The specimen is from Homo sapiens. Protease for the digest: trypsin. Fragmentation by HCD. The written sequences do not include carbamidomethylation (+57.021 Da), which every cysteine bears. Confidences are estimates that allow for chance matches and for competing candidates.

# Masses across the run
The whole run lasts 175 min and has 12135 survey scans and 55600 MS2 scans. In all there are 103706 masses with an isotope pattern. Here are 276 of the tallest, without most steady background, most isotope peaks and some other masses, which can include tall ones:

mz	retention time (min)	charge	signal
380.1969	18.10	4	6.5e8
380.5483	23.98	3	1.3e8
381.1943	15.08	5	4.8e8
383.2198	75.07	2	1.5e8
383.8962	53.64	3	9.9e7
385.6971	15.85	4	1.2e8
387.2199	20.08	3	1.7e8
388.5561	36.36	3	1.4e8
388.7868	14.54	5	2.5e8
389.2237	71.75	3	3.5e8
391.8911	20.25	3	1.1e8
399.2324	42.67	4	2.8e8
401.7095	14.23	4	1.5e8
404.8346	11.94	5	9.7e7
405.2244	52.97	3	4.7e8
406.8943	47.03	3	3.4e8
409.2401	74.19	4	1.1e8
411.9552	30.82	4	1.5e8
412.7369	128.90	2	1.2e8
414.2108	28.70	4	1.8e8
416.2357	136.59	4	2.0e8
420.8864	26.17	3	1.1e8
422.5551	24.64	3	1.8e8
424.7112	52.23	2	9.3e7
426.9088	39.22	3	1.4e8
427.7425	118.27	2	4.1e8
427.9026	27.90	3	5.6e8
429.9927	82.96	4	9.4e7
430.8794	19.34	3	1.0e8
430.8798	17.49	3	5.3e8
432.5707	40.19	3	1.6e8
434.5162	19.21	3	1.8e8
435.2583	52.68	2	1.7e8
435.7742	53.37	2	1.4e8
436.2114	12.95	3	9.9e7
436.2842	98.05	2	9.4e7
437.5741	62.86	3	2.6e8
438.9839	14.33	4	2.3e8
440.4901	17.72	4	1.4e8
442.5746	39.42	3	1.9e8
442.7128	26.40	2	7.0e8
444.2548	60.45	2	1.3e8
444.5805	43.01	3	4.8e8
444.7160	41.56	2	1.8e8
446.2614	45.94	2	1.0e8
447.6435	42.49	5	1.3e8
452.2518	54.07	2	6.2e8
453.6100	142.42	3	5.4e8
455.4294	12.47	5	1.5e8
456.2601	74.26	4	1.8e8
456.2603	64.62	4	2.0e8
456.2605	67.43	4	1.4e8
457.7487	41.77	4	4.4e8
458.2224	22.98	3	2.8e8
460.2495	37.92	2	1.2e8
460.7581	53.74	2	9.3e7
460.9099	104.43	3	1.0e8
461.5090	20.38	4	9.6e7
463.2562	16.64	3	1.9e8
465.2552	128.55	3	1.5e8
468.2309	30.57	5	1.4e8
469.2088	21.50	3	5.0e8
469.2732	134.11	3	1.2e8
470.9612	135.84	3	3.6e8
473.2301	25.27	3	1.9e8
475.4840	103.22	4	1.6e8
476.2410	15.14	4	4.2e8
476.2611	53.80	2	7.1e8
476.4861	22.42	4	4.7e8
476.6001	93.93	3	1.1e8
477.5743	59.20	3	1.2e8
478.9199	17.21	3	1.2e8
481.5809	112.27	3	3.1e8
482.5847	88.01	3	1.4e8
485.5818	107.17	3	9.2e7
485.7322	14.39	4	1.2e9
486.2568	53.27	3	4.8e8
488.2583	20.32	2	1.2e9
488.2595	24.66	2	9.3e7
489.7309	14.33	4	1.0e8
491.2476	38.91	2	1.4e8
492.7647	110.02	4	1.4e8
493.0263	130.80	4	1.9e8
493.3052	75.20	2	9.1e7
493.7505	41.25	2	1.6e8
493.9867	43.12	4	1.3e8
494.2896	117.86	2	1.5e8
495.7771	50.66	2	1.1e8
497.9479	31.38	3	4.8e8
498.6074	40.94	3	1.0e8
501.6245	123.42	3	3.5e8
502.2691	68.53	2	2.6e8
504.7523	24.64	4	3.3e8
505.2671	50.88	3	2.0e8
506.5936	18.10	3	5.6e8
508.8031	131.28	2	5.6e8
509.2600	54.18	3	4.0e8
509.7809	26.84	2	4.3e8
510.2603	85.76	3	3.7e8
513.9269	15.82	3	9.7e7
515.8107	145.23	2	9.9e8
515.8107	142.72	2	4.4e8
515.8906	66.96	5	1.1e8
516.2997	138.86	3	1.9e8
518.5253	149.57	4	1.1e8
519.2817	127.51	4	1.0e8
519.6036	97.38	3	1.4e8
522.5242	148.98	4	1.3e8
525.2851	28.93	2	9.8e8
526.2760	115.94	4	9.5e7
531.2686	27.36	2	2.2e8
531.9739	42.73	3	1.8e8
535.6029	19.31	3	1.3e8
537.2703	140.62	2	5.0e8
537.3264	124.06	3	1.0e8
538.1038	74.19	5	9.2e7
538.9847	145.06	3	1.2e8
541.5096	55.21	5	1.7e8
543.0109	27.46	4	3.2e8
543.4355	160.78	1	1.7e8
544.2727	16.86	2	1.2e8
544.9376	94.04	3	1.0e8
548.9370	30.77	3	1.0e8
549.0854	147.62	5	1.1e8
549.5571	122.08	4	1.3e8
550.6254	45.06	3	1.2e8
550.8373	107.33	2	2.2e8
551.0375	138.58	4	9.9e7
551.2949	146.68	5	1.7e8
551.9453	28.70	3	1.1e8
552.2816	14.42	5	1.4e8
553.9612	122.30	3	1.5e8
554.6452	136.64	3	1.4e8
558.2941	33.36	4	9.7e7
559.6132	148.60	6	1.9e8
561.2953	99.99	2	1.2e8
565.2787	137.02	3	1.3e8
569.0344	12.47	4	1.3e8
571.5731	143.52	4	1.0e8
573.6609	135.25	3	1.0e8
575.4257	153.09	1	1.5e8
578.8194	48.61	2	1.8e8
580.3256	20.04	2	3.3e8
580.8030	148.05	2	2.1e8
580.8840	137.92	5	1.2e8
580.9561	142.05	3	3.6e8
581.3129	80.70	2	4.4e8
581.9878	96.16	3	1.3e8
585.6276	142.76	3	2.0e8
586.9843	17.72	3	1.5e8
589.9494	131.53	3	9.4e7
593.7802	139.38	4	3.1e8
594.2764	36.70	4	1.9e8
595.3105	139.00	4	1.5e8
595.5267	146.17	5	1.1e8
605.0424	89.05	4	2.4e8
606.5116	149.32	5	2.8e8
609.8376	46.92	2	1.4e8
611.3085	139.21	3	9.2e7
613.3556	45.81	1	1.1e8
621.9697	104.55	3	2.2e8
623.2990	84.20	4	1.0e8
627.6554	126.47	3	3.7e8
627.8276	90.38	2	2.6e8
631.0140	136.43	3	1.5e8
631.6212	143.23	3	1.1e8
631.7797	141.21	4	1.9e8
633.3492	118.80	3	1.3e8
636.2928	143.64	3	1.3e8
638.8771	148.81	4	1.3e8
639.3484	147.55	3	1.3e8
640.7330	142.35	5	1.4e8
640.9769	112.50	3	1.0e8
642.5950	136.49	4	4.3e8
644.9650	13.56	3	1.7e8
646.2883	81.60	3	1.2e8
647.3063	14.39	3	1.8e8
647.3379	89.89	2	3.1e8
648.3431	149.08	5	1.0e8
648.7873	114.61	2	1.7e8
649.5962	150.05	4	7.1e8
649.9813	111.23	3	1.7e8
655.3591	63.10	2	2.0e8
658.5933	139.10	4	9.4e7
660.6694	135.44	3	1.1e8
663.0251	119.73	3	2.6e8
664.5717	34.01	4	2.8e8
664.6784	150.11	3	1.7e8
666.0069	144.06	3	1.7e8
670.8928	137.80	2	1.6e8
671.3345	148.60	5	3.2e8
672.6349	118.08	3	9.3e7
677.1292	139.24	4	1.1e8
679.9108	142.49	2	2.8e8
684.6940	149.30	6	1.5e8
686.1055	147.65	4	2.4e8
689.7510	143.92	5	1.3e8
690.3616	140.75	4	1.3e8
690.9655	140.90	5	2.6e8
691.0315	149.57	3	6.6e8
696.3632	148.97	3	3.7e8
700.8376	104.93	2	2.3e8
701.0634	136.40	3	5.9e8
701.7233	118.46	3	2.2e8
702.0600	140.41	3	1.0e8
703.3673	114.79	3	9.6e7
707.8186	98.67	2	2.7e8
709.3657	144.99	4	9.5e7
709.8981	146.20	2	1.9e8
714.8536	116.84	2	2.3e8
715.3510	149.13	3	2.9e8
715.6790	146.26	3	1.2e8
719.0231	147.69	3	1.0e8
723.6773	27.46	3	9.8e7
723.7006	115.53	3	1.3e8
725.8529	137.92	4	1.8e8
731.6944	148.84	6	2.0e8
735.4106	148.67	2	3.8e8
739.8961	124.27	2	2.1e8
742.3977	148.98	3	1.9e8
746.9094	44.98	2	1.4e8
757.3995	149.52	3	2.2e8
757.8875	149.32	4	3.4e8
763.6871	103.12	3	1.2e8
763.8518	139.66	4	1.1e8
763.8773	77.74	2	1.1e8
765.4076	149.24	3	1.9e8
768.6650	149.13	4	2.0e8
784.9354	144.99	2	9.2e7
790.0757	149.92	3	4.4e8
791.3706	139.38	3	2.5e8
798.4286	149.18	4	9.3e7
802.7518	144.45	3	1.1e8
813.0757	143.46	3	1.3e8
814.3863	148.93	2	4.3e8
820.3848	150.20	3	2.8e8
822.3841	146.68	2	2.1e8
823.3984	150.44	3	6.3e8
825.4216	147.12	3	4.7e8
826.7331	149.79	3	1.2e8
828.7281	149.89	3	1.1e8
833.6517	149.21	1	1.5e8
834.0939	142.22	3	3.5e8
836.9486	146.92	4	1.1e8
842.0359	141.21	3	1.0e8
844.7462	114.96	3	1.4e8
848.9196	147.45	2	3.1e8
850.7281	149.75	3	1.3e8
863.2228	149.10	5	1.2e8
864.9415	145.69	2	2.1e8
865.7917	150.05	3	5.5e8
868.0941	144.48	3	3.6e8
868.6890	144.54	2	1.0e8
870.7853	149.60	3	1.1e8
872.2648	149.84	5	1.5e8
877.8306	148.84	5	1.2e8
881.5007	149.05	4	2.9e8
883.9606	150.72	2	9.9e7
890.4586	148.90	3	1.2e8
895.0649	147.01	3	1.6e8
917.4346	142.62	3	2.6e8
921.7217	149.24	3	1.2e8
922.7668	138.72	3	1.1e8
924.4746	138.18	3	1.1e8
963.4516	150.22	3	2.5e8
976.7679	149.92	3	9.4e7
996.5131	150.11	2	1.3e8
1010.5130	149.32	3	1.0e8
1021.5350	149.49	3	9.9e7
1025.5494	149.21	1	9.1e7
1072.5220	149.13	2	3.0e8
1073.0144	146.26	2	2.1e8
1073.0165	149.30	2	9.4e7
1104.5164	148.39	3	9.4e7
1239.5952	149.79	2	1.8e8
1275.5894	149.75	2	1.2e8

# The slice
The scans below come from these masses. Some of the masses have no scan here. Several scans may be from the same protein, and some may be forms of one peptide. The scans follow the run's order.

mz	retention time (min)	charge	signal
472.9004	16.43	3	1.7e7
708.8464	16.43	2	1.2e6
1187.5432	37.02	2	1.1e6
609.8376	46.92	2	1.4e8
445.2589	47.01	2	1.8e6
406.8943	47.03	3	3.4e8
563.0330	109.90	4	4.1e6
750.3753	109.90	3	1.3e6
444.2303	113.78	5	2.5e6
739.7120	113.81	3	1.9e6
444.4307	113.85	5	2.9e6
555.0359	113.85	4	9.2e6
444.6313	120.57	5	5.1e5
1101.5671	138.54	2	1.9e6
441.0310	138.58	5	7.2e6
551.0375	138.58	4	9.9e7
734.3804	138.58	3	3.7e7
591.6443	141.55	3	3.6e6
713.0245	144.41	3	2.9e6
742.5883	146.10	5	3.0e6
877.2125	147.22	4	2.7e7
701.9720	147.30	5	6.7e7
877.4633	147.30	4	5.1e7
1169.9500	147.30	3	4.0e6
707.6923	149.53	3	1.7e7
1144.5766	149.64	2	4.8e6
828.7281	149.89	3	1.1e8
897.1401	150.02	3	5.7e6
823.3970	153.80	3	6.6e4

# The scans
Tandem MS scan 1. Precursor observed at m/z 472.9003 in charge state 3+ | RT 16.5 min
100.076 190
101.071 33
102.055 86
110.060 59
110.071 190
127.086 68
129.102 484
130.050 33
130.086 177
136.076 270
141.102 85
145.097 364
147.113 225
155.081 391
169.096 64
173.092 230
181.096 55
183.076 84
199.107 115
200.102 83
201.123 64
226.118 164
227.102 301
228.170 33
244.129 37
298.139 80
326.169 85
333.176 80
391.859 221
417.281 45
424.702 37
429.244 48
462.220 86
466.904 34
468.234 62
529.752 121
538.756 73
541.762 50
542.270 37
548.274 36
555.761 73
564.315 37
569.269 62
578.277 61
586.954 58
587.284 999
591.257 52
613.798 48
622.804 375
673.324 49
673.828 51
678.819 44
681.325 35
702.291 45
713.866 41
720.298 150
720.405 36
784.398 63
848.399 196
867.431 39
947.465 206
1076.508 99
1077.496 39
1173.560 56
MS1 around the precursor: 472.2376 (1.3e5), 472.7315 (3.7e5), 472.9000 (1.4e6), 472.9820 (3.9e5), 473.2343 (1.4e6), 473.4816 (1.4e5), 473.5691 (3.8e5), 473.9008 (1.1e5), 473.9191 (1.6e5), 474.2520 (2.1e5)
Peptide: ATAPEVKEEEGEK
Confidence: 0.99
Not ruled out: none in contention
Matched peaks: imm(E) (102.055), y1-H2O (129.102), y1-NH3 (130.086), internal AP-CO (141.102), a2 (145.097), y1 (147.113), b2-H2O (155.081), internal AP (169.096), b2 (173.092), internal PE-CO (199.107), b3-H2O (226.118), internal PE (227.102), internal VK (228.170), b3 (244.129), internal APE (298.139), internal PEV (326.169), y3 (333.176), y10 3+ (391.859), y7 2+ (424.702), y4 (462.220), y9-H2O 2+ (529.752), y9 2+ (538.756), y10-H2O 2+ (578.277), y10 2+ (587.284), y5 (591.257), y11-H2O 2+ (613.798), y11 2+ (622.804), y12 2+ (673.324), y12 2+ isotope (673.828), y6-H2O (702.291), y6 (720.298), y7 (848.399), y8 (947.465), y9 (1076.508), y10 (1173.560)

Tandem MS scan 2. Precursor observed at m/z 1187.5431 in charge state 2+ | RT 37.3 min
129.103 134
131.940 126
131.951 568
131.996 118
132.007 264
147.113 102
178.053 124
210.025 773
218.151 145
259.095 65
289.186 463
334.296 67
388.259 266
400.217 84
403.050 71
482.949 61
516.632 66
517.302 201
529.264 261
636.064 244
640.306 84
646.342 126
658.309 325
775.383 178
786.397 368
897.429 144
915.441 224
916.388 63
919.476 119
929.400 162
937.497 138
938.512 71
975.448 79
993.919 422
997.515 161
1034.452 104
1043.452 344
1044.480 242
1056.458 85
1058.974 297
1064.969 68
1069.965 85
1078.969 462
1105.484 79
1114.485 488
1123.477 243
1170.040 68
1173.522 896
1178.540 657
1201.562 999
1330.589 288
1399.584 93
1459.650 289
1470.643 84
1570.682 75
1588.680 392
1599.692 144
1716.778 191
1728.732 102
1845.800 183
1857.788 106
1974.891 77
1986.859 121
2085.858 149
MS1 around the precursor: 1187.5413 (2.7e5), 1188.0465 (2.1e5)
Peptide: KEAAEEKEEEPEAEEEEVAAK
Confidence: 0.99
Not ruled out: none in contention
Matched peaks: y1-H2O (129.103), y1 (147.113), y2 (218.151), y3 (289.186), y4 (388.259), b4 (400.217), y5 (517.302), b5 (529.264), b6-H2O (640.306), y6 (646.342), b6 (658.309), y7 (775.383), b7 (786.397), b8-H2O (897.429), b8 (915.441), b16 2+ (929.400), y9 (975.448), b17 2+ (993.919), b18-H2O 2+ (1034.452), b18 2+ (1043.452), b9 (1044.480), y19 2+ (1058.974), b19-H2O 2+ (1069.965), b19 2+ (1078.969), b20-H2O 2+ (1105.484), b20 2+ (1114.485), y20 2+ (1123.477), b10 (1173.522), precursor-H2O 2+ (1178.540), y11 (1201.562), y12 (1330.589), y13 (1459.650), b13 (1470.643), y14-H2O (1570.682), y14 (1588.680), b14 (1599.692), y15 (1716.778), b15 (1728.732), y16 (1845.800), b16 (1857.788), y17 (1974.891), b17 (1986.859), b18 (2085.858)

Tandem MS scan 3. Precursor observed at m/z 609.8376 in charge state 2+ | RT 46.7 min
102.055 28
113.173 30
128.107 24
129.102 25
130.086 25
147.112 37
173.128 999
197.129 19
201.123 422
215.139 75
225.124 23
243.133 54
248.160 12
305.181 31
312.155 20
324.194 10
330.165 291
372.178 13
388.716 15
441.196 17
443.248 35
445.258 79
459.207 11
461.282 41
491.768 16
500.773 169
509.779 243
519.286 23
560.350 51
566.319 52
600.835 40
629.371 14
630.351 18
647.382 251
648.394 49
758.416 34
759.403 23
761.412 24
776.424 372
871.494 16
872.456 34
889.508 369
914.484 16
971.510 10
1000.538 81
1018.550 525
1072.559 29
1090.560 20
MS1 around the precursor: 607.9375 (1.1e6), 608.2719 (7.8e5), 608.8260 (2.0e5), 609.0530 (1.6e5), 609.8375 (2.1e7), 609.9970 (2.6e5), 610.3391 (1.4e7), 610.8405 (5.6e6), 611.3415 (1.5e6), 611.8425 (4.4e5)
Peptide: SIELESVRGTK
Confidence: 0.99
Not ruled out: none in contention
Matched peaks: imm(E) (102.055), y1-H2O (129.102), y1-NH3 (130.086), y1 (147.112), a2 (173.128), b2 (201.123), internal IE-CO (215.139), internal IE-H2O (225.124), internal IE (243.133), y2 (248.160), y3 (305.181), b3-H2O (312.155), y6 2+ (324.194), b3 (330.165), internal ELE (372.178), y7 2+ (388.716), b4 (443.248), y8 2+ (445.258), internal ELES (459.207), y4 (461.282), y9-H2O 2+ (500.773), y9 2+ (509.779), y5 (560.350), y10 2+ (566.319), precursor-H2O 2+ (600.835), y6-H2O (629.371), y6-NH3 (630.351), y6 (647.382), y7-H2O (758.416), y7-NH3 (759.403), y7 (776.424), y8-H2O (871.494), y8 (889.508), b8 (914.484), b9 (971.510), y9-H2O (1000.538), y9 (1018.550), b10 (1072.559)

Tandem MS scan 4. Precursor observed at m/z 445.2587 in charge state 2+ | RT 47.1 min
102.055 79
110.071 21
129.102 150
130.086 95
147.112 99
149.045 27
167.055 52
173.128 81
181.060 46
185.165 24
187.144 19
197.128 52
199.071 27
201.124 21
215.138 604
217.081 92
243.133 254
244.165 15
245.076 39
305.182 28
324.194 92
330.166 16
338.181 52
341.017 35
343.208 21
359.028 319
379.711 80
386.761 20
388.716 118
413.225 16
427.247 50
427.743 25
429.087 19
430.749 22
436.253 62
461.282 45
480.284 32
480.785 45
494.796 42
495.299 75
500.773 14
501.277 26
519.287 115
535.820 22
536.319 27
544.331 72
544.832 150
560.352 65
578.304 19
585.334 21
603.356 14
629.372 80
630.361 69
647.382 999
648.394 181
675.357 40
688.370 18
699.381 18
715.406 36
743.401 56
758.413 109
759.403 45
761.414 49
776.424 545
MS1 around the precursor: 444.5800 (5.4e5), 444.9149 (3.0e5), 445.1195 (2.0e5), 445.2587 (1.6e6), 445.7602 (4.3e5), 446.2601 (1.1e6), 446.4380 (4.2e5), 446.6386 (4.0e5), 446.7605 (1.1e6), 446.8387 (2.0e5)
Compared with scan 3, this peptide measures about 329.16 Da lighter. Recurring here: that scan's y1, y3, y4, y5, y6, y6 2+, y7 and y7 2+. Moved by the same mass: scan 3's b8 to 585.334 (b5 here), b10 to 743.401 (b7 here).
Peptide: LESVRGTK
Confidence: 0.99
Not ruled out: none in contention
Matched peaks: imm(E) (102.055), y1-H2O (129.102), y1-NH3 (130.086), y1 (147.112), internal ES-H2O (199.071), a2 (215.138), internal ES (217.081), b2 (243.133), y3 (305.182), y6 2+ (324.194), b3 (330.166), internal SVR (343.208), y7-H2O 2+ (379.711), y7 2+ (388.716), precursor-H2O 2+ (436.253), y4 (461.282), y5 (560.352), b5 (585.334), y6-H2O (629.372), y6-NH3 (630.361), y6 (647.382), a7 (715.406), b7 (743.401), y7-H2O (758.413), y7-NH3 (759.403), y7 (776.424)

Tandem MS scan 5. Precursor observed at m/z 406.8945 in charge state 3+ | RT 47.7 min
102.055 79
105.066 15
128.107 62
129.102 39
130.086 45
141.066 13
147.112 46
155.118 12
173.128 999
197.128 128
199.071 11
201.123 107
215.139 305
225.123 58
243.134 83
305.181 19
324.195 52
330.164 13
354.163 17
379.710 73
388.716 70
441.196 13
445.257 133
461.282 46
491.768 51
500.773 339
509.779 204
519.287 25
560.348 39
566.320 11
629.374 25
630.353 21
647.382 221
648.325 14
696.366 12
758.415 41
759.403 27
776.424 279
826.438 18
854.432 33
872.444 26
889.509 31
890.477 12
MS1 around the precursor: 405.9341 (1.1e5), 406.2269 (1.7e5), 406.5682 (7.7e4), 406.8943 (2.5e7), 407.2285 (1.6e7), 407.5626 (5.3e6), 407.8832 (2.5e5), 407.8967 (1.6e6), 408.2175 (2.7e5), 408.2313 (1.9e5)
Same neutral mass as scan 3, at another charge. Recurring here: that scan's y6, y6 2+, y7, y7 2+, y8, y8 2+, y9 2+ and y10 2+.
Peptide: SIELESVRGTK
Confidence: 0.99
Not ruled out: none in contention
Matched peaks: imm(E) (102.055), y1-H2O (129.102), y1-NH3 (130.086), y1 (147.112), a2 (173.128), b2 (201.123), internal IE-CO (215.139), internal IE-H2O (225.123), internal IE (243.134), y3 (305.181), y6 2+ (324.195), b3 (330.164), y7-H2O 2+ (379.710), y7 2+ (388.716), y8 2+ (445.257), y4 (461.282), y9-H2O 2+ (500.773), y9 2+ (509.779), y5 (560.348), y10 2+ (566.320), y6-H2O (629.374), y6-NH3 (630.353), y6 (647.382), y7-H2O (758.415), y7-NH3 (759.403), y7 (776.424), y8 (889.509)

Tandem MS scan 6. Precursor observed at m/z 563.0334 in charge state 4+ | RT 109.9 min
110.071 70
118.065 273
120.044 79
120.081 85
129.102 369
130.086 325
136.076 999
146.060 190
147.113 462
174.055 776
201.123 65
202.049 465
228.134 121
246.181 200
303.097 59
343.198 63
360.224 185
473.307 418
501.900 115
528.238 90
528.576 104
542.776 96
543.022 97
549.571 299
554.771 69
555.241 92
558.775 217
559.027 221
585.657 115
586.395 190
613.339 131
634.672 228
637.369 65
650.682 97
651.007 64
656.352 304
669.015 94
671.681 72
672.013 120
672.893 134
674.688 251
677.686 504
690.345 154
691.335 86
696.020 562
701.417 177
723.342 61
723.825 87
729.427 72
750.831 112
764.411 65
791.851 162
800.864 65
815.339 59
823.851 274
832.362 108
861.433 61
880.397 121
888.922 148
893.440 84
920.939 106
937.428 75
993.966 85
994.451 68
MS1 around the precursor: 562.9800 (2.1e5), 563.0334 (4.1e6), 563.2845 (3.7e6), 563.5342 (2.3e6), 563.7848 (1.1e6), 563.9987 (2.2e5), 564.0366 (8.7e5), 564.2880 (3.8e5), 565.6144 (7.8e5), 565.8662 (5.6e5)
Peptide: W[Dioxidation]EM[Oxidation]ARHLREYQDLLNVK
Confidence: 0.90
Not ruled out: none in contention
Matched peaks: imm(H) (110.071), y1-H2O (129.102), y1-NH3 (130.086), imm(Y) (136.076), y1 (147.113), internal LN (228.134), y2 (246.181), y3-NH3 (343.198), y3 (360.224), y4 (473.307), b12 3+ (555.241), precursor-NH3 4+ (558.775), precursor-NH3 4+ isotope (559.027), y14 3+ (585.657), y5 (586.395), y15 3+ (634.672), y16 3+ (677.686), y6 (701.417), y12 2+ (764.411), b12-NH3 2+ (823.851), b12 2+ (832.362), b13-NH3 2+ (880.397), b13 2+ (888.922), b15-NH3 2+ (993.966)

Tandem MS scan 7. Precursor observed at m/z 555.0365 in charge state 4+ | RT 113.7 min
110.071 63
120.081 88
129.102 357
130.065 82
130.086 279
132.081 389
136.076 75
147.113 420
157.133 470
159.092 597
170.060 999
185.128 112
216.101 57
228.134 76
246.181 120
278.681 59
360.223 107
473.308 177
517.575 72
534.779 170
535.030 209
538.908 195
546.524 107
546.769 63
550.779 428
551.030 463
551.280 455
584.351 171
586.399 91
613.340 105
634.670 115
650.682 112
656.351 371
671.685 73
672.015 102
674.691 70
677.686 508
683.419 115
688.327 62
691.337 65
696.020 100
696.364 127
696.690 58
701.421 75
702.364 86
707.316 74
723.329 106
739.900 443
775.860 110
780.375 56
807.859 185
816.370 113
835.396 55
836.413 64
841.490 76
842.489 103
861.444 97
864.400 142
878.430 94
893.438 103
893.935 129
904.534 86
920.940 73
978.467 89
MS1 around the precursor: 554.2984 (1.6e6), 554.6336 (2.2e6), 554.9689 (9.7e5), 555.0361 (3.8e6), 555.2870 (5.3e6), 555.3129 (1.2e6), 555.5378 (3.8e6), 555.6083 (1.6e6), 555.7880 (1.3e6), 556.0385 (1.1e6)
Compared with scan 6, this peptide measures about 31.99 Da lighter. Shared peaks include that scan's y1, y2, y3, y4, y5, y6, y15 3+ and y16 3+. Shifted by that mass, divided by the ion's charge: scan 6's b12 2+ to 816.370.
Peptide: WEM[Oxidation]ARHLREYQDLLNVK
Confidence: 0.99
Not ruled out: none in contention
Matched peaks: imm(H) (110.071), y1-H2O (129.102), y1-NH3 (130.086), imm(Y) (136.076), y1 (147.113), imm(W) (159.092), y2 (246.181), y3 (360.223), y4 (473.308), precursor-NH3 4+ (550.779), precursor-NH3 4+ isotope (551.030), precursor-NH3 4+ 2nd isotope (551.280), y5 (586.399), y15 3+ (634.670), y16 3+ (677.686), y6 (701.421), b12-NH3 2+ (807.859), b12 2+ (816.370), b13-NH3 2+ (864.400), b14-NH3 2+ (920.940)
Probably co-isolated: NIRTVVTGIEM[Oxidation]FHK, charge 3, m/z 554.30; its peaks: b2 (228.134), b5 (584.351), b6 (683.419), y5 (707.316), b8 (841.490), y8 (978.467)

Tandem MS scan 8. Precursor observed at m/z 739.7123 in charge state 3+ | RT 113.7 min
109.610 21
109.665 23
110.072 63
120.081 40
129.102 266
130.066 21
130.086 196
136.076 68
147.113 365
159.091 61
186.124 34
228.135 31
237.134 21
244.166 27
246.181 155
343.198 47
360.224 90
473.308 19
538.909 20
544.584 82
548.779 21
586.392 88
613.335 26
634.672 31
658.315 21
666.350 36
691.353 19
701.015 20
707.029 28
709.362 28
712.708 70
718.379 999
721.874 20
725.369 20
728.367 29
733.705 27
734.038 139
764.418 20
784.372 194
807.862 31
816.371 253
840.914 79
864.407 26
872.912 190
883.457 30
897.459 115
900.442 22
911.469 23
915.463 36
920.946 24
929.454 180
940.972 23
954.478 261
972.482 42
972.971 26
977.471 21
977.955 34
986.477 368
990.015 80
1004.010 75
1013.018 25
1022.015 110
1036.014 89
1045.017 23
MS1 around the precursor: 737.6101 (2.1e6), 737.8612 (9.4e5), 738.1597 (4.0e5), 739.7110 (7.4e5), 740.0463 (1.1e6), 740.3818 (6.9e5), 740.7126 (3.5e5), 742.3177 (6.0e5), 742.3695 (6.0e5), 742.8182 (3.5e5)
The same neutral mass as scan 7, in a different charge state and at about the same time. Recurring here: scan 7's b12 2+, y1, y2, y3, y4, y5 and y15 3+.
Peptide: WEM[Oxidation]ARHLREYQDLLNVK
Confidence: 0.90
Not ruled out: none in contention
Matched peaks: imm(H) (110.072), y1-H2O (129.102), y1-NH3 (130.086), imm(Y) (136.076), y1 (147.113), imm(W) (159.091), internal LN (228.135), y2 (246.181), y3-NH3 (343.198), y3 (360.224), y4 (473.308), b8 2+ (548.779), y5 (586.392), y15 3+ (634.672), precursor-CH4SO 3+ (718.379), precursor-H2O 3+ (733.705), precursor-NH3 3+ (734.038), y12 2+ (764.418), b12-NH3 2+ (807.862), b12 2+ (816.371), b13-NH3 2+ (864.407), b13 2+ (872.912), b14-NH3 2+ (920.946), b14 2+ (929.454), b15-H2O 2+ (977.471), b15-NH3 2+ (977.955), b15 2+ (986.477), b16 2+ (1036.014)

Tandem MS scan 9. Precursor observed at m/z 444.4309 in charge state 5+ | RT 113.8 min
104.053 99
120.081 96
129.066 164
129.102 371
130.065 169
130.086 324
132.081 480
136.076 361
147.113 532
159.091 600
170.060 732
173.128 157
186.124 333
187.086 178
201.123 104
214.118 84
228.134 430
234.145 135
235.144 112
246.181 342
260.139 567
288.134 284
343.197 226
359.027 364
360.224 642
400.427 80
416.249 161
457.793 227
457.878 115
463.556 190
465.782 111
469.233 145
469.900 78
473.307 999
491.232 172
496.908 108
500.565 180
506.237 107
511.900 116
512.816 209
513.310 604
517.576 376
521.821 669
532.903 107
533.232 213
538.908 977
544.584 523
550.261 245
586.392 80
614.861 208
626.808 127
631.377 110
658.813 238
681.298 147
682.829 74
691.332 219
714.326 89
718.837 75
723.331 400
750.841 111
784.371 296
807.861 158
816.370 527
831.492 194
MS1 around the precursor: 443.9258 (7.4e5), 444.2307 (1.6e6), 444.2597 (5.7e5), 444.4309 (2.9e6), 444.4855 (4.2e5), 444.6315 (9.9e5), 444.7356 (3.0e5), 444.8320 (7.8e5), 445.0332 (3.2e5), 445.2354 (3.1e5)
Peptide: WEM[Oxidation]ARHLREYQDLLNVK as its M+1 isotope
Confidence: 0.90
Not ruled out: none in contention
Matched peaks: imm(M) (104.053), y1-H2O (129.102), y1-NH3 (130.086), imm(Y) (136.076), y1 (147.113), imm(W) (159.091), y2 (246.181), a2 (288.134), y3-NH3 (343.197), y3 (360.224), b10 3+ (463.556), y4 (473.307), b11 3+ (506.237), b12 3+ (544.584), y5 (586.392), b12-NH3 2+ (807.861), b12 2+ (816.370)

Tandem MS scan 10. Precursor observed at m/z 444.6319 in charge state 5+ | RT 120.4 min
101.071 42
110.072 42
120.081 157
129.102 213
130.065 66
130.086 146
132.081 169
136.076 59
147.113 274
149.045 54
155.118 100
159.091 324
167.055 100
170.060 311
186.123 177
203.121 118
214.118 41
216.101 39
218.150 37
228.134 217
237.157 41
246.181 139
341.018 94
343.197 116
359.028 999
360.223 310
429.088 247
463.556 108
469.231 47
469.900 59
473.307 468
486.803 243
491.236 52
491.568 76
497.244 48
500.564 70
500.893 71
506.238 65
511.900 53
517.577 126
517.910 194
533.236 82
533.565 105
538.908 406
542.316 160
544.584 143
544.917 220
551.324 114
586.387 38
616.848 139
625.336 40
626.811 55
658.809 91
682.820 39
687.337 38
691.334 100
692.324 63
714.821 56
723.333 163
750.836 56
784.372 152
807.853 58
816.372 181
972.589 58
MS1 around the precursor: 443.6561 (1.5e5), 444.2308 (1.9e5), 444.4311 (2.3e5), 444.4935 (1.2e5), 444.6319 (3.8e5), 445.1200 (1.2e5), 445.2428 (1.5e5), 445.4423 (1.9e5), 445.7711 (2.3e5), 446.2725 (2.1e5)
Peptide: WEM[Oxidation]ARHLREYQDLLNVK as its M+2 isotope
Confidence: 0.85
Not ruled out: another sequence or form - 0.15
Matched peaks: imm(Q) (101.071), imm(H) (110.072), y1-H2O (129.102), y1-NH3 (130.086), imm(Y) (136.076), y1 (147.113), imm(W) (159.091), y4 2+ (237.157), y2 (246.181), y3-NH3 (343.197), y3 (360.223), b10 3+ (463.556), y4 (473.307), b11 3+ (506.238), b12 3+ (544.584), b12 3+ isotope (544.917), y5 (586.387), b12-NH3 2+ (807.853), b12 2+ (816.372)

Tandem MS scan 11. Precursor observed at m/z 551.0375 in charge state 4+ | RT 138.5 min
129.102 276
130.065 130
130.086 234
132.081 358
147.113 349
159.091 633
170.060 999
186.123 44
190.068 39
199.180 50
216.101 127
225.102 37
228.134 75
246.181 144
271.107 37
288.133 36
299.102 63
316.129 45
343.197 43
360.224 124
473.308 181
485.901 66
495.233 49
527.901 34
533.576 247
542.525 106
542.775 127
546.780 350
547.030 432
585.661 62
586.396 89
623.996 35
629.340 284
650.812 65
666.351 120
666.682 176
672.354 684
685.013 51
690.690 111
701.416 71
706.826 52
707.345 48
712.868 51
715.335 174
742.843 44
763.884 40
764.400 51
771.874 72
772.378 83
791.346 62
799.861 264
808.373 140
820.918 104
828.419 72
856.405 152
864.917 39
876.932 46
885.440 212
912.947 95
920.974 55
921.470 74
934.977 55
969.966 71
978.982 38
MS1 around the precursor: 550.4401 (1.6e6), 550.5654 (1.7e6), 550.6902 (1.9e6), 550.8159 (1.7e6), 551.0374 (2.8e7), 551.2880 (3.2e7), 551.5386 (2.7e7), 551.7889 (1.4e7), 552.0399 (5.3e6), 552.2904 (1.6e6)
Against scan 8, the neutral mass is about 15.99 Da lighter. Recurring here: scan 8's y1, y2, y3, y4 and y5. Shifted by that mass, divided by the ion's charge: that scan's b12 2+ to 808.373, b13 2+ to 864.917, y15 3+ to 629.340.
Peptide: WEMARHLREYQDLLNVK
Confidence: 0.99
Not ruled out: none in contention
Matched peaks: y1-H2O (129.102), y1-NH3 (130.086), y1 (147.113), imm(W) (159.091), internal LN (228.134), y2 (246.181), a2 (288.133), b2 (316.129), y3-NH3 (343.197), y3 (360.224), y4 (473.308), precursor-NH3 4+ (546.780), precursor-NH3 4+ isotope (547.030), y14 3+ (585.661), y5 (586.396), y15 3+ (629.340), y16 3+ (672.354), y6 (701.416), b12-NH3 2+ (799.861), b12 2+ (808.373), b13-NH3 2+ (856.405), b13 2+ (864.917), b14-NH3 2+ (912.947), b15-NH3 2+ (969.966)

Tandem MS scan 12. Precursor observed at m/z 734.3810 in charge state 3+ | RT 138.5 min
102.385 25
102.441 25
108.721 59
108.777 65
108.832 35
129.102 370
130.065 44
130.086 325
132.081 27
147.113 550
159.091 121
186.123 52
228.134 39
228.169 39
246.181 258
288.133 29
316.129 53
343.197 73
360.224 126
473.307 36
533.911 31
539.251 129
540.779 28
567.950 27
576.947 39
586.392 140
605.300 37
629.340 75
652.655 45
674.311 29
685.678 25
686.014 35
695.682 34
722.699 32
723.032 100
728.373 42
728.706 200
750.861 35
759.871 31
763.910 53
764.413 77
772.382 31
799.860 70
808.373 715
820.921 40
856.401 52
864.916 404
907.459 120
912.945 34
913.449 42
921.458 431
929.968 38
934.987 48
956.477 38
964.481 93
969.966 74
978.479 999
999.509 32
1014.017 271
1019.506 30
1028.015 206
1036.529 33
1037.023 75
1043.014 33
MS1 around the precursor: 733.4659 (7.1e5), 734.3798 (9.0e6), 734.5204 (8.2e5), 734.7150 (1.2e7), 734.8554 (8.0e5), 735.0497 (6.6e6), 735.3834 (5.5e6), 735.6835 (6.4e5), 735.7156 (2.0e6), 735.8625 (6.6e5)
Same neutral mass as scan 11, at another charge and at about the same time. Recurring here: scan 11's b12 2+, b13 2+, y1, y2, y3, y4, y5 and y15 3+.
Peptide: WEMARHLREYQDLLNVK
Confidence: 0.99
Not ruled out: none in contention
Matched peaks: y1-H2O (129.102), y1-NH3 (130.086), y1 (147.113), imm(W) (159.091), internal LN (228.134), y2-H2O (228.169), y2 (246.181), a2 (288.133), b2 (316.129), y3-NH3 (343.197), y3 (360.224), y4 (473.307), b8 2+ (540.779), y5 (586.392), b9 2+ (605.300), y15 3+ (629.340), b5 (674.311), precursor-H2O 3+ (728.373), precursor-NH3 3+ (728.706), b11 2+ (750.861), y12 2+ (764.413), b12-NH3 2+ (799.860), b12 2+ (808.373), b13-NH3 2+ (856.401), b13 2+ (864.916), b14-NH3 2+ (912.945), b14-NH3 2+ isotope (913.449), b14 2+ (921.458), y15-NH3 2+ (934.987), b15-NH3 2+ (969.966), b15 2+ (978.479), y16-NH3 2+ (999.509), b16-NH3 2+ (1019.506), b16 2+ (1028.015)

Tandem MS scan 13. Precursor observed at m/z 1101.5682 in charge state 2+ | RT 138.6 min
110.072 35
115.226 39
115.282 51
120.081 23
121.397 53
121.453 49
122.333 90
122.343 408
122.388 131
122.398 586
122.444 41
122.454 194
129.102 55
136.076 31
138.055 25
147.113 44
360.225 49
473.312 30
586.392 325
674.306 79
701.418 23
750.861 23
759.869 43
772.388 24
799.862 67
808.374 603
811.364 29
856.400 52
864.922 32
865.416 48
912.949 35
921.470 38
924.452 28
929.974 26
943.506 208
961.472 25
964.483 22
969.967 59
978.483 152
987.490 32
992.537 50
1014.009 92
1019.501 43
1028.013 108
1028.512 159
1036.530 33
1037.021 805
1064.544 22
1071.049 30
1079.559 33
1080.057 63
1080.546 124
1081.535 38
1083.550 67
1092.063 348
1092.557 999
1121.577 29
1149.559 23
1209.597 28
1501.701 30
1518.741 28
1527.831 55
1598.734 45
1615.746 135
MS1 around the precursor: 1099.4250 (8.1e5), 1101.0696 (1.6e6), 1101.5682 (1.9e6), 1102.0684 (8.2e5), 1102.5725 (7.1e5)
Peptide: WEMARHLREYQDLLNVK as its M+1 isotope
Confidence: 0.99
Not ruled out: none in contention
Matched peaks: imm(H) (110.072), y1-H2O (129.102), imm(Y) (136.076), y1 (147.113), y3 (360.225), y4 (473.312), y5 (586.392), b5 (674.306), y6 (701.418), b11 2+ (750.861), b12-NH3 2+ (799.862), b12 2+ (808.374), b6 (811.364), b13-NH3 2+ (856.400), b13 2+ (864.922), b13 2+ isotope (865.416), b14-NH3 2+ (912.949), b14 2+ (921.470), b7 (924.452), y15 2+ (943.506), b15-NH3 2+ (969.967), b15 2+ (978.483), y8 (992.537), b16-NH3 2+ (1019.501), b16 2+ (1028.013), b16 2+ isotope (1028.512), b8 (1080.546), precursor-H2O 2+ (1092.063), precursor-NH3 2+ (1092.557), y9 (1121.577), b9 (1209.597), y12 (1527.831), b12-NH3 (1598.734), b12 (1615.746)

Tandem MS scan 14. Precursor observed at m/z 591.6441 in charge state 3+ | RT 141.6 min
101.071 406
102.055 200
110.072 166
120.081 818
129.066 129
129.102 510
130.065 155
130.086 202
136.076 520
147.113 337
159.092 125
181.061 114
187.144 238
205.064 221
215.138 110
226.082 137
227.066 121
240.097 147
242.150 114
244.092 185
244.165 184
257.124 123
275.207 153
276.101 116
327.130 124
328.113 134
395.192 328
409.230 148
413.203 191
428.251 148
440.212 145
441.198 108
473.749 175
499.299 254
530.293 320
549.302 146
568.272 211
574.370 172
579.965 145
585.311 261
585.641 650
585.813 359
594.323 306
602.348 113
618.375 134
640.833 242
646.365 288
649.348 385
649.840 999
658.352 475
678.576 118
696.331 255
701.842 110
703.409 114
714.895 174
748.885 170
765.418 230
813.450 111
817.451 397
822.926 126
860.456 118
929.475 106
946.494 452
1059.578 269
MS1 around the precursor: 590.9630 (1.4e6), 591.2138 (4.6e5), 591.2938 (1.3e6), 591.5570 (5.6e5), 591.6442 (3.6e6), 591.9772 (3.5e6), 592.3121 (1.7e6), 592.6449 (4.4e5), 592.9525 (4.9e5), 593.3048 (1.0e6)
Peptide: QDTIQQLENELRGTK
Confidence: 0.99
Not ruled out: none in contention
Matched peaks: a1 (101.071), imm(E) (102.055), y1-H2O (129.102), y1-NH3 (130.086), y1 (147.113), internal TI-CO (187.144), internal TI (215.138), b2-H2O (226.082), b2-NH3 (227.066), internal IQ (242.150), b2 (244.092), internal QQ (257.124), b3-H2O (327.130), b3-NH3 (328.113), y7 2+ (409.230), b4-H2O (440.212), b4-NH3 (441.198), y8 2+ (473.749), y9 2+ (530.293), b5-H2O (568.272), y5 (574.370), y10-H2O 2+ (585.311), precursor-H2O 3+ (585.641), y10-NH3 2+ (585.813), y10 2+ (594.323), y11-H2O 2+ (649.348), y11-NH3 2+ (649.840), y11 2+ (658.352), b6-H2O (696.331), y6 (703.409), y12 2+ (714.895), y13 2+ (765.418), y7 (817.451), y14 2+ (822.926), y8-NH3 (929.475), y8 (946.494), y9 (1059.578)

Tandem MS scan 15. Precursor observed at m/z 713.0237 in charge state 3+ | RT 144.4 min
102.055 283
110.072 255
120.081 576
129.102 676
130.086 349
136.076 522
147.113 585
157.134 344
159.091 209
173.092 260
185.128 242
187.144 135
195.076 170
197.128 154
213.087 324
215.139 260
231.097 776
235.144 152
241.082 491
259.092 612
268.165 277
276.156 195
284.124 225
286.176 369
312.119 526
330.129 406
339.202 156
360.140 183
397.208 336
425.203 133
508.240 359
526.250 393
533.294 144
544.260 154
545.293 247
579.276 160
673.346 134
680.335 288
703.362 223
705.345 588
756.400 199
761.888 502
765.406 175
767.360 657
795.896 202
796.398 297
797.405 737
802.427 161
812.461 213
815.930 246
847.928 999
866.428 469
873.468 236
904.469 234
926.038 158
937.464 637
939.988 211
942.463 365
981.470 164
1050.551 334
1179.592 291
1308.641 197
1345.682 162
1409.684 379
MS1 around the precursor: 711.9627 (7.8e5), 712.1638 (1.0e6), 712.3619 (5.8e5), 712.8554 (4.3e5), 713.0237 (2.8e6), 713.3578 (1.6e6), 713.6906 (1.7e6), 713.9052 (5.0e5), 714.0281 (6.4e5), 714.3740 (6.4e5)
Peptide: EEALTAITEELAVSM[Oxidation]KEEK
Confidence: 0.99
Not ruled out: none in contention
Matched peaks: a1 (102.055), y1-H2O (129.102), y1-NH3 (130.086), y1 (147.113), internal AL-CO (157.134), internal TA (173.092), internal AL (185.128), internal LT-CO (187.144), internal LT-H2O (197.128), internal LT (215.139), a2 (231.097), b2-H2O (241.082), b2 (259.092), internal ALT-H2O (268.165), y2 (276.156), internal ALT (286.176), b3-H2O (312.119), b3 (330.129), internal TEE (360.140), b4-H2O (425.203), b5-H2O (526.250), y4 (533.294), b5 (544.260), y12-CH4SO 2+ (673.346), y6-CH4SO (703.362), y12 2+ (705.345), y13 2+ (761.888), y14-CH4SO 2+ (765.406), y6 (767.360), y14 2+ (797.405), y7-CH4SO (802.427), y15-CH4SO 2+ (815.930), y15 2+ (847.928), y7 (866.428), y8-CH4SO (873.468), y16 2+ (904.469), y8 (937.464), y17 2+ (939.988), y9 (1050.551), y10 (1179.592), y11 (1308.641), y12-CH4SO (1345.682), y12 (1409.684)

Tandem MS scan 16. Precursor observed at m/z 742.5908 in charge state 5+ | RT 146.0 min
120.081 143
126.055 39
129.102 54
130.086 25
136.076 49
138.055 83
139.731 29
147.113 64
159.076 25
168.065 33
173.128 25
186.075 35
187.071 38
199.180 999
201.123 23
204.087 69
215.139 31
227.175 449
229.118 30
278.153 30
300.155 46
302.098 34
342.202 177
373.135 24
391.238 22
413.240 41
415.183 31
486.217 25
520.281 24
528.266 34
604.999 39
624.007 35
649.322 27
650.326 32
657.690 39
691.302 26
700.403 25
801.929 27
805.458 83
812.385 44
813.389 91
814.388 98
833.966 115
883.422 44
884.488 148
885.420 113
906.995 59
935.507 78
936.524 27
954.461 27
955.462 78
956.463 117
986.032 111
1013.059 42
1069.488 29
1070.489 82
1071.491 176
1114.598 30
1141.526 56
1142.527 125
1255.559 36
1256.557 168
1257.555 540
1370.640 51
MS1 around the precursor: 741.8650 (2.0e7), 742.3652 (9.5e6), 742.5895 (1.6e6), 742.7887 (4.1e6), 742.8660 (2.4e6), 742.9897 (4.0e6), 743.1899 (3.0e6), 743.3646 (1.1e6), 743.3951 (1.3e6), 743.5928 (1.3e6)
Peptide: LLEGEETRFSTFAGSITGPLYTHRPPIT[HexNAc]ISSK
Confidence: 0.15
Not ruled out: LLEGEETRFSTFAGSITGPLYT[HexNAc]HRPPITISSK - 0.10; another sequence or form - 0.75
Positional isomers that this scan does not fully resolve.
Matched peaks for the first candidate: imm(F) (120.081), y1-H2O (129.102), y1-NH3 (130.086), imm(Y) (136.076), y1 (147.113), internal TG (159.076), internal SI-CO (173.128), internal EG (187.071), a2 (199.180), internal SI (201.123), internal IT (215.139), b2 (227.175), internal LEG (300.155), b4 (413.240), y14 3+ (604.999), y15 3+ (624.007), y16 3+ (657.690), y12 2+ (801.929), b15 2+ (813.389), y14 2+ (906.995), y15 2+ (935.507), y16 2+ (986.032), y19 2+ (1114.598)

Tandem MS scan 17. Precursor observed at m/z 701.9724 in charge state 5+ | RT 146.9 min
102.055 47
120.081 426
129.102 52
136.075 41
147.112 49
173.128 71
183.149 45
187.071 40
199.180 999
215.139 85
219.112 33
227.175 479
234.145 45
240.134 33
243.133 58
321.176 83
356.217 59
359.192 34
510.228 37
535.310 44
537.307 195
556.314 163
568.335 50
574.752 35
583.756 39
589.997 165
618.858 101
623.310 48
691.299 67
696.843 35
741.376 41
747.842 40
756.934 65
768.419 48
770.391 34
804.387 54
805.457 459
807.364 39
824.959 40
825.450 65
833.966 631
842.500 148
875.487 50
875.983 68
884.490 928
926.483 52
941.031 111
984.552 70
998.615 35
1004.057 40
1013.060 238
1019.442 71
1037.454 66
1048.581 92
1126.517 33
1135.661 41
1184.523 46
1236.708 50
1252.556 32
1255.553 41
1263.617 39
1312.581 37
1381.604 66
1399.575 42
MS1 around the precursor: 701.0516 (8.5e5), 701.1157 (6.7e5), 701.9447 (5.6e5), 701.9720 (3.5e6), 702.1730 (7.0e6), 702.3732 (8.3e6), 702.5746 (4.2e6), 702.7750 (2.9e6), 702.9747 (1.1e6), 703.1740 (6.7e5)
Peptide: LLEGEETRFSTFAGSITGPLYTHRPPITISSK
Confidence: 0.99
Not ruled out: none in contention
Matched peaks: imm(E) (102.055), imm(F) (120.081), y1-H2O (129.102), imm(Y) (136.075), y1 (147.112), internal EG (187.071), a2 (199.180), internal IT (215.139), internal FA (219.112), b2 (227.175), y2 (234.145), internal LE (243.133), y3 (321.176), b3 (356.217), internal GSIT (359.192), y5 (535.310), y14 3+ (537.307), y15 3+ (556.314), y10 2+ (568.335), y16 3+ (589.997), y11 2+ (618.858), b11-H2O 2+ (623.310), b12-H2O 2+ (696.843), b13 2+ (741.376), y13 2+ (756.934), internal PLYTHR (768.419), b15-H2O 2+ (804.387), y14 2+ (805.457), y15-H2O 2+ (824.959), y15-NH3 2+ (825.450), y15 2+ (833.966), y8 (842.500), y16-H2O 2+ (875.487), y16-NH3 2+ (875.983), y16 2+ (884.490), y17 2+ (941.031), y18 2+ (984.552), y19-H2O 2+ (1004.057), y19 2+ (1013.060), y20 2+ (1048.581), y10 (1135.661), y11 (1236.708), b11 (1263.617)

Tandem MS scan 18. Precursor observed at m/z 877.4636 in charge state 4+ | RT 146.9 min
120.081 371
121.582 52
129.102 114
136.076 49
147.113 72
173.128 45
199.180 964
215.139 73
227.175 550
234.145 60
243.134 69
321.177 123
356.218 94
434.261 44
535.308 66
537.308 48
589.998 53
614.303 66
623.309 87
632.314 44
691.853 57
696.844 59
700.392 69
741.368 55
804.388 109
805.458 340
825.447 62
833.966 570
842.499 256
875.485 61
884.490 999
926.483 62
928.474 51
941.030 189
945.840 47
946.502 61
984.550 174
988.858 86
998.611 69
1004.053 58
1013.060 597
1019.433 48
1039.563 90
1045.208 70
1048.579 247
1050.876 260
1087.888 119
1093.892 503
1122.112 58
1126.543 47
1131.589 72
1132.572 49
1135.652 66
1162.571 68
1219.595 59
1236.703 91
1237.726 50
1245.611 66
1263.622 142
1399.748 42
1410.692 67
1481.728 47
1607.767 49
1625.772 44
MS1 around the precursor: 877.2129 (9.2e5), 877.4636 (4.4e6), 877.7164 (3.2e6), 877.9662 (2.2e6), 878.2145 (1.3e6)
Peptide: LLEGEETRFSTFAGSITGPLYTHRPPITISSK as its M+1 isotope
Confidence: 0.99
Not ruled out: none in contention
Matched peaks: imm(F) (120.081), y1-H2O (129.102), imm(Y) (136.076), y1 (147.113), a2 (199.180), internal IT (215.139), b2 (227.175), y2 (234.145), internal LE (243.134), y3 (321.177), b3 (356.218), y4 (434.261), y5 (535.308), y14 3+ (537.308), y16 3+ (589.998), b11-H2O 2+ (623.309), b11 2+ (632.314), b12-H2O 2+ (696.844), y12 2+ (700.392), b13 2+ (741.368), b15-H2O 2+ (804.388), y14 2+ (805.458), y15-NH3 2+ (825.447), y15 2+ (833.966), y8 (842.499), y16-H2O 2+ (875.485), y16 2+ (884.490), b8 (928.474), y17 2+ (941.030), y26 3+ (945.840), y18 2+ (984.550), y27 3+ (988.858), y19-H2O 2+ (1004.053), y19 2+ (1013.060), y20 2+ (1048.579), y29 3+ (1050.876), y30 3+ (1093.892), y21 2+ (1122.112), y31 3+ (1131.589), y10 (1135.652), b10 (1162.571), y11 (1236.703), b11-H2O (1245.611), b11 (1263.622), b12 (1410.692), b13 (1481.728), b15-H2O (1607.767), b15 (1625.772)

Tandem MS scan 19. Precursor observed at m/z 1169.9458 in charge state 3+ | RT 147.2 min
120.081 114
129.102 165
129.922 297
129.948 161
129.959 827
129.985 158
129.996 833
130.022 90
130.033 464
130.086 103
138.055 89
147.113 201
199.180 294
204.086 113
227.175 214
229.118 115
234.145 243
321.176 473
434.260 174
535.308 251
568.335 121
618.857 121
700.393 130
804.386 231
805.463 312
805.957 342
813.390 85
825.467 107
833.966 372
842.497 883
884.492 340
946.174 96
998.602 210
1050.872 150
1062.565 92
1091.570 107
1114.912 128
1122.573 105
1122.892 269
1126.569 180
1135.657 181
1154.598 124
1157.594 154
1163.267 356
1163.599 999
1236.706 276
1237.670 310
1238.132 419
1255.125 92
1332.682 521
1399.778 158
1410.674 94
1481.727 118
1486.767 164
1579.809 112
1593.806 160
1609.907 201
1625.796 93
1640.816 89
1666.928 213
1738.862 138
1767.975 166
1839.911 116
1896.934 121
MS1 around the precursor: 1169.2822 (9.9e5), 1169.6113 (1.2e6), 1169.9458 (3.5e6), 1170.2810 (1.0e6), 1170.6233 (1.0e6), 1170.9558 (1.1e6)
Peptide: LLEGEETRFSTFAGSITGPLYTHRPPITISSK as its M+2 isotope
Confidence: 0.99
Not ruled out: none in contention
Matched peaks: imm(F) (120.081), y1-H2O (129.102), y1-NH3 (130.086), y1 (147.113), a2 (199.180), b2 (227.175), y2 (234.145), y3 (321.176), y4 (434.260), y5 (535.308), y10 2+ (568.335), y11 2+ (618.857), y12 2+ (700.393), b15-H2O 2+ (804.386), y14 2+ (805.463), y14 2+ isotope (805.957), b15 2+ (813.390), y8-NH3 (825.467), y15 2+ (833.966), y8 (842.497), y16 2+ (884.492), y9 (998.602), y29 3+ (1050.872), b21-H2O 2+ (1126.569), y10 (1135.657), precursor-NH3 3+ (1163.599), y11 (1236.706), b24 2+ (1332.682), y12 (1399.778), b13 (1481.727), y14 (1609.907), y15 (1666.928), b16 (1738.862), y16 (1767.975), b17 (1839.911), b18 (1896.934)

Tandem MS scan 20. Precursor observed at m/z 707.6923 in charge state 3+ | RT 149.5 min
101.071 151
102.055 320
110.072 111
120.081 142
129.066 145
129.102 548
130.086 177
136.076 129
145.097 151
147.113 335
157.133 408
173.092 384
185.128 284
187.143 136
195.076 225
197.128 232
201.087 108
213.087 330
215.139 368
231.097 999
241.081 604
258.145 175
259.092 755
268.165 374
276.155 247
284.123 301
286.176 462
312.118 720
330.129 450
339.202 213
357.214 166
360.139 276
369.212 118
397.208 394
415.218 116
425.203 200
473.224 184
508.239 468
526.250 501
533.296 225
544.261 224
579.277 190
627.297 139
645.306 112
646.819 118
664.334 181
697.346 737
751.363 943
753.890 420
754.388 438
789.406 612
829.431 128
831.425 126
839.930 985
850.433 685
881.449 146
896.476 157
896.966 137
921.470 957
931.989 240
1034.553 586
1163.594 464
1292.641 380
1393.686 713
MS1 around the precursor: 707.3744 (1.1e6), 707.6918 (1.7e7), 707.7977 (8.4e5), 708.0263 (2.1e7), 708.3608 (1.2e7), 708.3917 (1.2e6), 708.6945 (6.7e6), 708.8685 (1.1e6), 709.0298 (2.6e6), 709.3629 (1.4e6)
Compared with scan 15, the neutral mass is about 15.99 Da lighter. Shared peaks include scan 15's b2, b3, b5, y1, y2 and y4. Shifted by that mass: that scan's y6 to 751.363, y7 to 850.433, y8 to 921.470, y9 to 1034.553, y10 to 1163.594.
Peptide: EEALTAITEELAVSMKEEK
Confidence: 0.99
Not ruled out: none in contention
Matched peaks: a1 (102.055), y1-H2O (129.102), y1-NH3 (130.086), internal TA-CO (145.097), y1 (147.113), internal AL-CO (157.133), internal TA (173.092), internal AL (185.128), internal LT-CO (187.143), internal LT-H2O (197.128), internal EA (201.087), internal LT (215.139), a2 (231.097), b2-H2O (241.081), y2-H2O (258.145), b2 (259.092), internal ALT-H2O (268.165), y2 (276.155), internal ALT (286.176), b3-H2O (312.118), b3 (330.129), internal ALTA (357.214), internal TEE (360.139), internal EALT (415.218), b4-H2O (425.203), internal ITEE (473.224), b5-H2O (526.250), y4 (533.296), b5 (544.261), y11 2+ (646.819), y5 (664.334), y12 2+ (697.346), y6 (751.363), y13 2+ (753.890), y13 2+ isotope (754.388), y14 2+ (789.406), b8 (829.431), y15-NH3 2+ (831.425), y15 2+ (839.930), y7 (850.433), y16 2+ (896.476), y8 (921.470), y17 2+ (931.989), y9 (1034.553), y10 (1163.594), y11 (1292.641), y12 (1393.686)

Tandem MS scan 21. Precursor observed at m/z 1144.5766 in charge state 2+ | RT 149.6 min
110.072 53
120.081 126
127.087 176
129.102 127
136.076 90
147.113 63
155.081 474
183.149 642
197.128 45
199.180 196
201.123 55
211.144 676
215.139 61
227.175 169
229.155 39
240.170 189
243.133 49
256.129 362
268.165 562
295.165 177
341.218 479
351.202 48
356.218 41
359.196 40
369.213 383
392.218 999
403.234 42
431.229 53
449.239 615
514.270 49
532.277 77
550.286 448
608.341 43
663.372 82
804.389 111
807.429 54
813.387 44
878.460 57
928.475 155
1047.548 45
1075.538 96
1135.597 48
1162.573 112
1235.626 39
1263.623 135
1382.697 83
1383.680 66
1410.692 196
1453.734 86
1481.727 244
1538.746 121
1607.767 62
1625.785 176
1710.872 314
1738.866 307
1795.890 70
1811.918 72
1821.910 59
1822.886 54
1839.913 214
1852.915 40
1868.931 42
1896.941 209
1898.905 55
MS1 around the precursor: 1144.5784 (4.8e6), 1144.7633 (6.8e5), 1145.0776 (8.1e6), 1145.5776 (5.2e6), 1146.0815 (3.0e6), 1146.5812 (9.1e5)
Relative to scan 17, the neutral mass is about 1217.69 Da lighter. Recurring here: that scan's b2, b3 and b11.
Peptide: LLEGEETRFSTFAGSITGPLY
Confidence: 0.99
Not ruled out: none in contention
Matched peaks: imm(F) (120.081), internal GP-CO (127.087), imm(Y) (136.076), internal GP (155.081), internal PL-CO (183.149), internal IT-H2O (197.128), a2 (199.180), internal SI (201.123), internal PL (211.144), internal IT (215.139), b2 (227.175), internal LE (243.133), internal TGP (256.129), internal GPL (268.165), y2 (295.165), b3 (356.218), internal GSIT (359.196), internal ITGP (369.213), y3 (392.218), y4-H2O (431.229), y4 (449.239), y5-H2O (532.277), y5 (550.286), y6 (663.372), b15-H2O 2+ (804.389), y8 (807.429), b15 2+ (813.387), y9 (878.460), b8 (928.475), a9 (1047.548), b9 (1075.538), b10 (1162.573), a11 (1235.626), b11 (1263.623), a12 (1382.697), b12 (1410.692), a13 (1453.734), b13 (1481.727), b14 (1538.746), b15-H2O (1607.767), b15 (1625.785), a16 (1710.872), b16 (1738.866), a17 (1811.918), b17-H2O (1821.910), b17-NH3 (1822.886), b17 (1839.913), a18 (1868.931), b18 (1896.941)

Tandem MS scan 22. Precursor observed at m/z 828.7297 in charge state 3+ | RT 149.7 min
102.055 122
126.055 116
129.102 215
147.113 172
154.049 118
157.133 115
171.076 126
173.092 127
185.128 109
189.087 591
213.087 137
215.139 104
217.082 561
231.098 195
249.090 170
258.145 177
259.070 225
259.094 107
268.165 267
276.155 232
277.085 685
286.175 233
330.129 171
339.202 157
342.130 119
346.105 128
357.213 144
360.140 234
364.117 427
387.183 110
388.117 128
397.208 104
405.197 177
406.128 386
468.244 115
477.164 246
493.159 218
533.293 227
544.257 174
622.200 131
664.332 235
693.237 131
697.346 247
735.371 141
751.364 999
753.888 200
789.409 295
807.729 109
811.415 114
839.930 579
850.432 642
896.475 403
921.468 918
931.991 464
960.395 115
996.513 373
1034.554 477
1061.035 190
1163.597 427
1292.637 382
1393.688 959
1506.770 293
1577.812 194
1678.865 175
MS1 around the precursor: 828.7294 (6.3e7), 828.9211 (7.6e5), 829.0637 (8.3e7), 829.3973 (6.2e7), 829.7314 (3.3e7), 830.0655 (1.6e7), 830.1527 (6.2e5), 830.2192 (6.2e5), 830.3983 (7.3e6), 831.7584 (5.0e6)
Relative to scan 15, this peptide measures about 347.12 Da heavier. Recurring here: that scan's y1, y2 and y4.
Peptide: SEM[Oxidation]EEALTAITEELAVSMKEEK
Confidence: 0.99
Not ruled out: none in contention
Matched peaks: imm(E) (102.055), y1-H2O (129.102), y1 (147.113), internal AL-CO (157.133), internal TA (173.092), internal AL (185.128), a2 (189.087), internal TE-H2O (213.087), internal LT (215.139), b2 (217.082), internal TE (231.098), internal EM[Oxidation]-CO (249.090), y2-H2O (258.145), internal EE (259.094), internal ALT-H2O (268.165), y2 (276.155), internal EM[Oxidation] (277.085), internal ALT (286.175), internal EEA (330.129), internal TEE-H2O (342.130), b3-H2O (346.105), internal ALTA (357.213), internal TEE (360.140), b3 (364.117), y3-H2O (387.183), internal EM[Oxidation]E-H2O (388.117), y3 (405.197), internal EM[Oxidation]E (406.128), internal M[Oxidation]EEA (477.164), b4 (493.159), y4 (533.293), b5 (622.200), y5 (664.332), b6 (693.237), y12 2+ (697.346), y6 (751.364), y13 2+ (753.888), y14 2+ (789.409), y15 2+ (839.930), y7 (850.432), y16 2+ (896.475), y8 (921.468), y17 2+ (931.991), b9-H2O (960.395), y18 2+ (996.513), y9 (1034.554), y19 2+ (1061.035), y10 (1163.597), y11 (1292.637), y12 (1393.688), y13 (1506.770), y14 (1577.812), y15 (1678.865)

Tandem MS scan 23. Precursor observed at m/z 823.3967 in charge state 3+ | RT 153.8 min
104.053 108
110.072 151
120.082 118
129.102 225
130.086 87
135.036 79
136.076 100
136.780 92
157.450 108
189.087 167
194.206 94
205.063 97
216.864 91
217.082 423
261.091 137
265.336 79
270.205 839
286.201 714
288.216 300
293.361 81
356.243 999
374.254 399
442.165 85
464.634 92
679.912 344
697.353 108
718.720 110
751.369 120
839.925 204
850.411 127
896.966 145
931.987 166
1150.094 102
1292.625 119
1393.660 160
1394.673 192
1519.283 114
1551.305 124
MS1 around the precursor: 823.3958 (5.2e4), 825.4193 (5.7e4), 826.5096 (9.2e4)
Relative to scan 22, this peptide measures about 16.00 Da lighter. Shared peaks include scan 22's b2, y6, y11, y12, y12 2+, y15 2+ and y17 2+.
Peptide: SEMEEALTAITEELAVSMKEEK
Confidence: 0.90
Not ruled out: none in contention
Matched peaks: imm(M) (104.053), y1-H2O (129.102), y1-NH3 (130.086), a2 (189.087), b2 (217.082), y12 2+ (697.353), y6 (751.369), y15 2+ (839.925), y17 2+ (931.987), y11 (1292.625), y12 (1393.660), y12 isotope (1394.673)

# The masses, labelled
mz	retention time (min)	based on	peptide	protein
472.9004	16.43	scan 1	ATAPEVKEEEGEK	NEFM
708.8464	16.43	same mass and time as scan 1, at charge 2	ATAPEVKEEEGEK	NEFM
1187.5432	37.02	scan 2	KEAAEEKEEEPEAEEEEVAAK	NEFM
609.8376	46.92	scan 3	SIELESVRGTK	NEFM
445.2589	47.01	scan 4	LESVRGTK	NEFM
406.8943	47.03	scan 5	SIELESVRGTK	NEFM
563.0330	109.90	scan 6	W[Dioxidation]EM[Oxidation]ARHLREYQDLLNVK	NEFM
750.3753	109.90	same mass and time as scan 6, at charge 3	W[Dioxidation]EM[Oxidation]ARHLREYQDLLNVK	NEFM
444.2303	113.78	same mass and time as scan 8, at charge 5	WEM[Oxidation]ARHLREYQDLLNVK	NEFM
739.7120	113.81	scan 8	WEM[Oxidation]ARHLREYQDLLNVK	NEFM
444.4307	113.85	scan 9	WEM[Oxidation]ARHLREYQDLLNVK as its M+1 isotope	NEFM
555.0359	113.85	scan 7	WEM[Oxidation]ARHLREYQDLLNVK	NEFM
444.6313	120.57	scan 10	WEM[Oxidation]ARHLREYQDLLNVK as its M+2 isotope	NEFM
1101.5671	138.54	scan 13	WEMARHLREYQDLLNVK as its M+1 isotope	NEFM
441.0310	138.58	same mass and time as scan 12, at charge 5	WEMARHLREYQDLLNVK	NEFM
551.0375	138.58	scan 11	WEMARHLREYQDLLNVK	NEFM
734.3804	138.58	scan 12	WEMARHLREYQDLLNVK	NEFM
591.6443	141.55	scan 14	QDTIQQLENELRGTK	NEFM
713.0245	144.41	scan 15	EEALTAITEELAVSM[Oxidation]KEEK	NEFM
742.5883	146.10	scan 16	LLEGEETRFSTFAGSITGPLYTHRPPIT[HexNAc]ISSK (only a guess)	NEFM, if the peptide is right
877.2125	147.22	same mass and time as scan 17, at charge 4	LLEGEETRFSTFAGSITGPLYTHRPPITISSK	NEFM
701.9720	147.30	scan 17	LLEGEETRFSTFAGSITGPLYTHRPPITISSK	NEFM
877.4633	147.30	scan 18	LLEGEETRFSTFAGSITGPLYTHRPPITISSK as its M+1 isotope	NEFM
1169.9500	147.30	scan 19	LLEGEETRFSTFAGSITGPLYTHRPPITISSK as its M+2 isotope	NEFM
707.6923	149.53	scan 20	EEALTAITEELAVSMKEEK	NEFM
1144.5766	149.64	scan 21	LLEGEETRFSTFAGSITGPLY	NEFM
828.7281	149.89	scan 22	SEM[Oxidation]EEALTAITEELAVSMKEEK	NEFM
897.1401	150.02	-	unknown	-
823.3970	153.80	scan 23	SEMEEALTAITEELAVSMKEEK	NEFM

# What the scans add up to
- Scans 1, 2, 3, 4, 5, 6, 7, 8, 9, 10, 11, 12, 13, 14, 15, 17, 18, 19, 20, 21, 22 and 23: 10 peptides of Neurofilament medium polypeptide (NEFM, P07197). These scans cover residues 328-338, 360-391, 404-435, 467-509 and 515-527 of its 916 residues. Scan 16 may belong here too.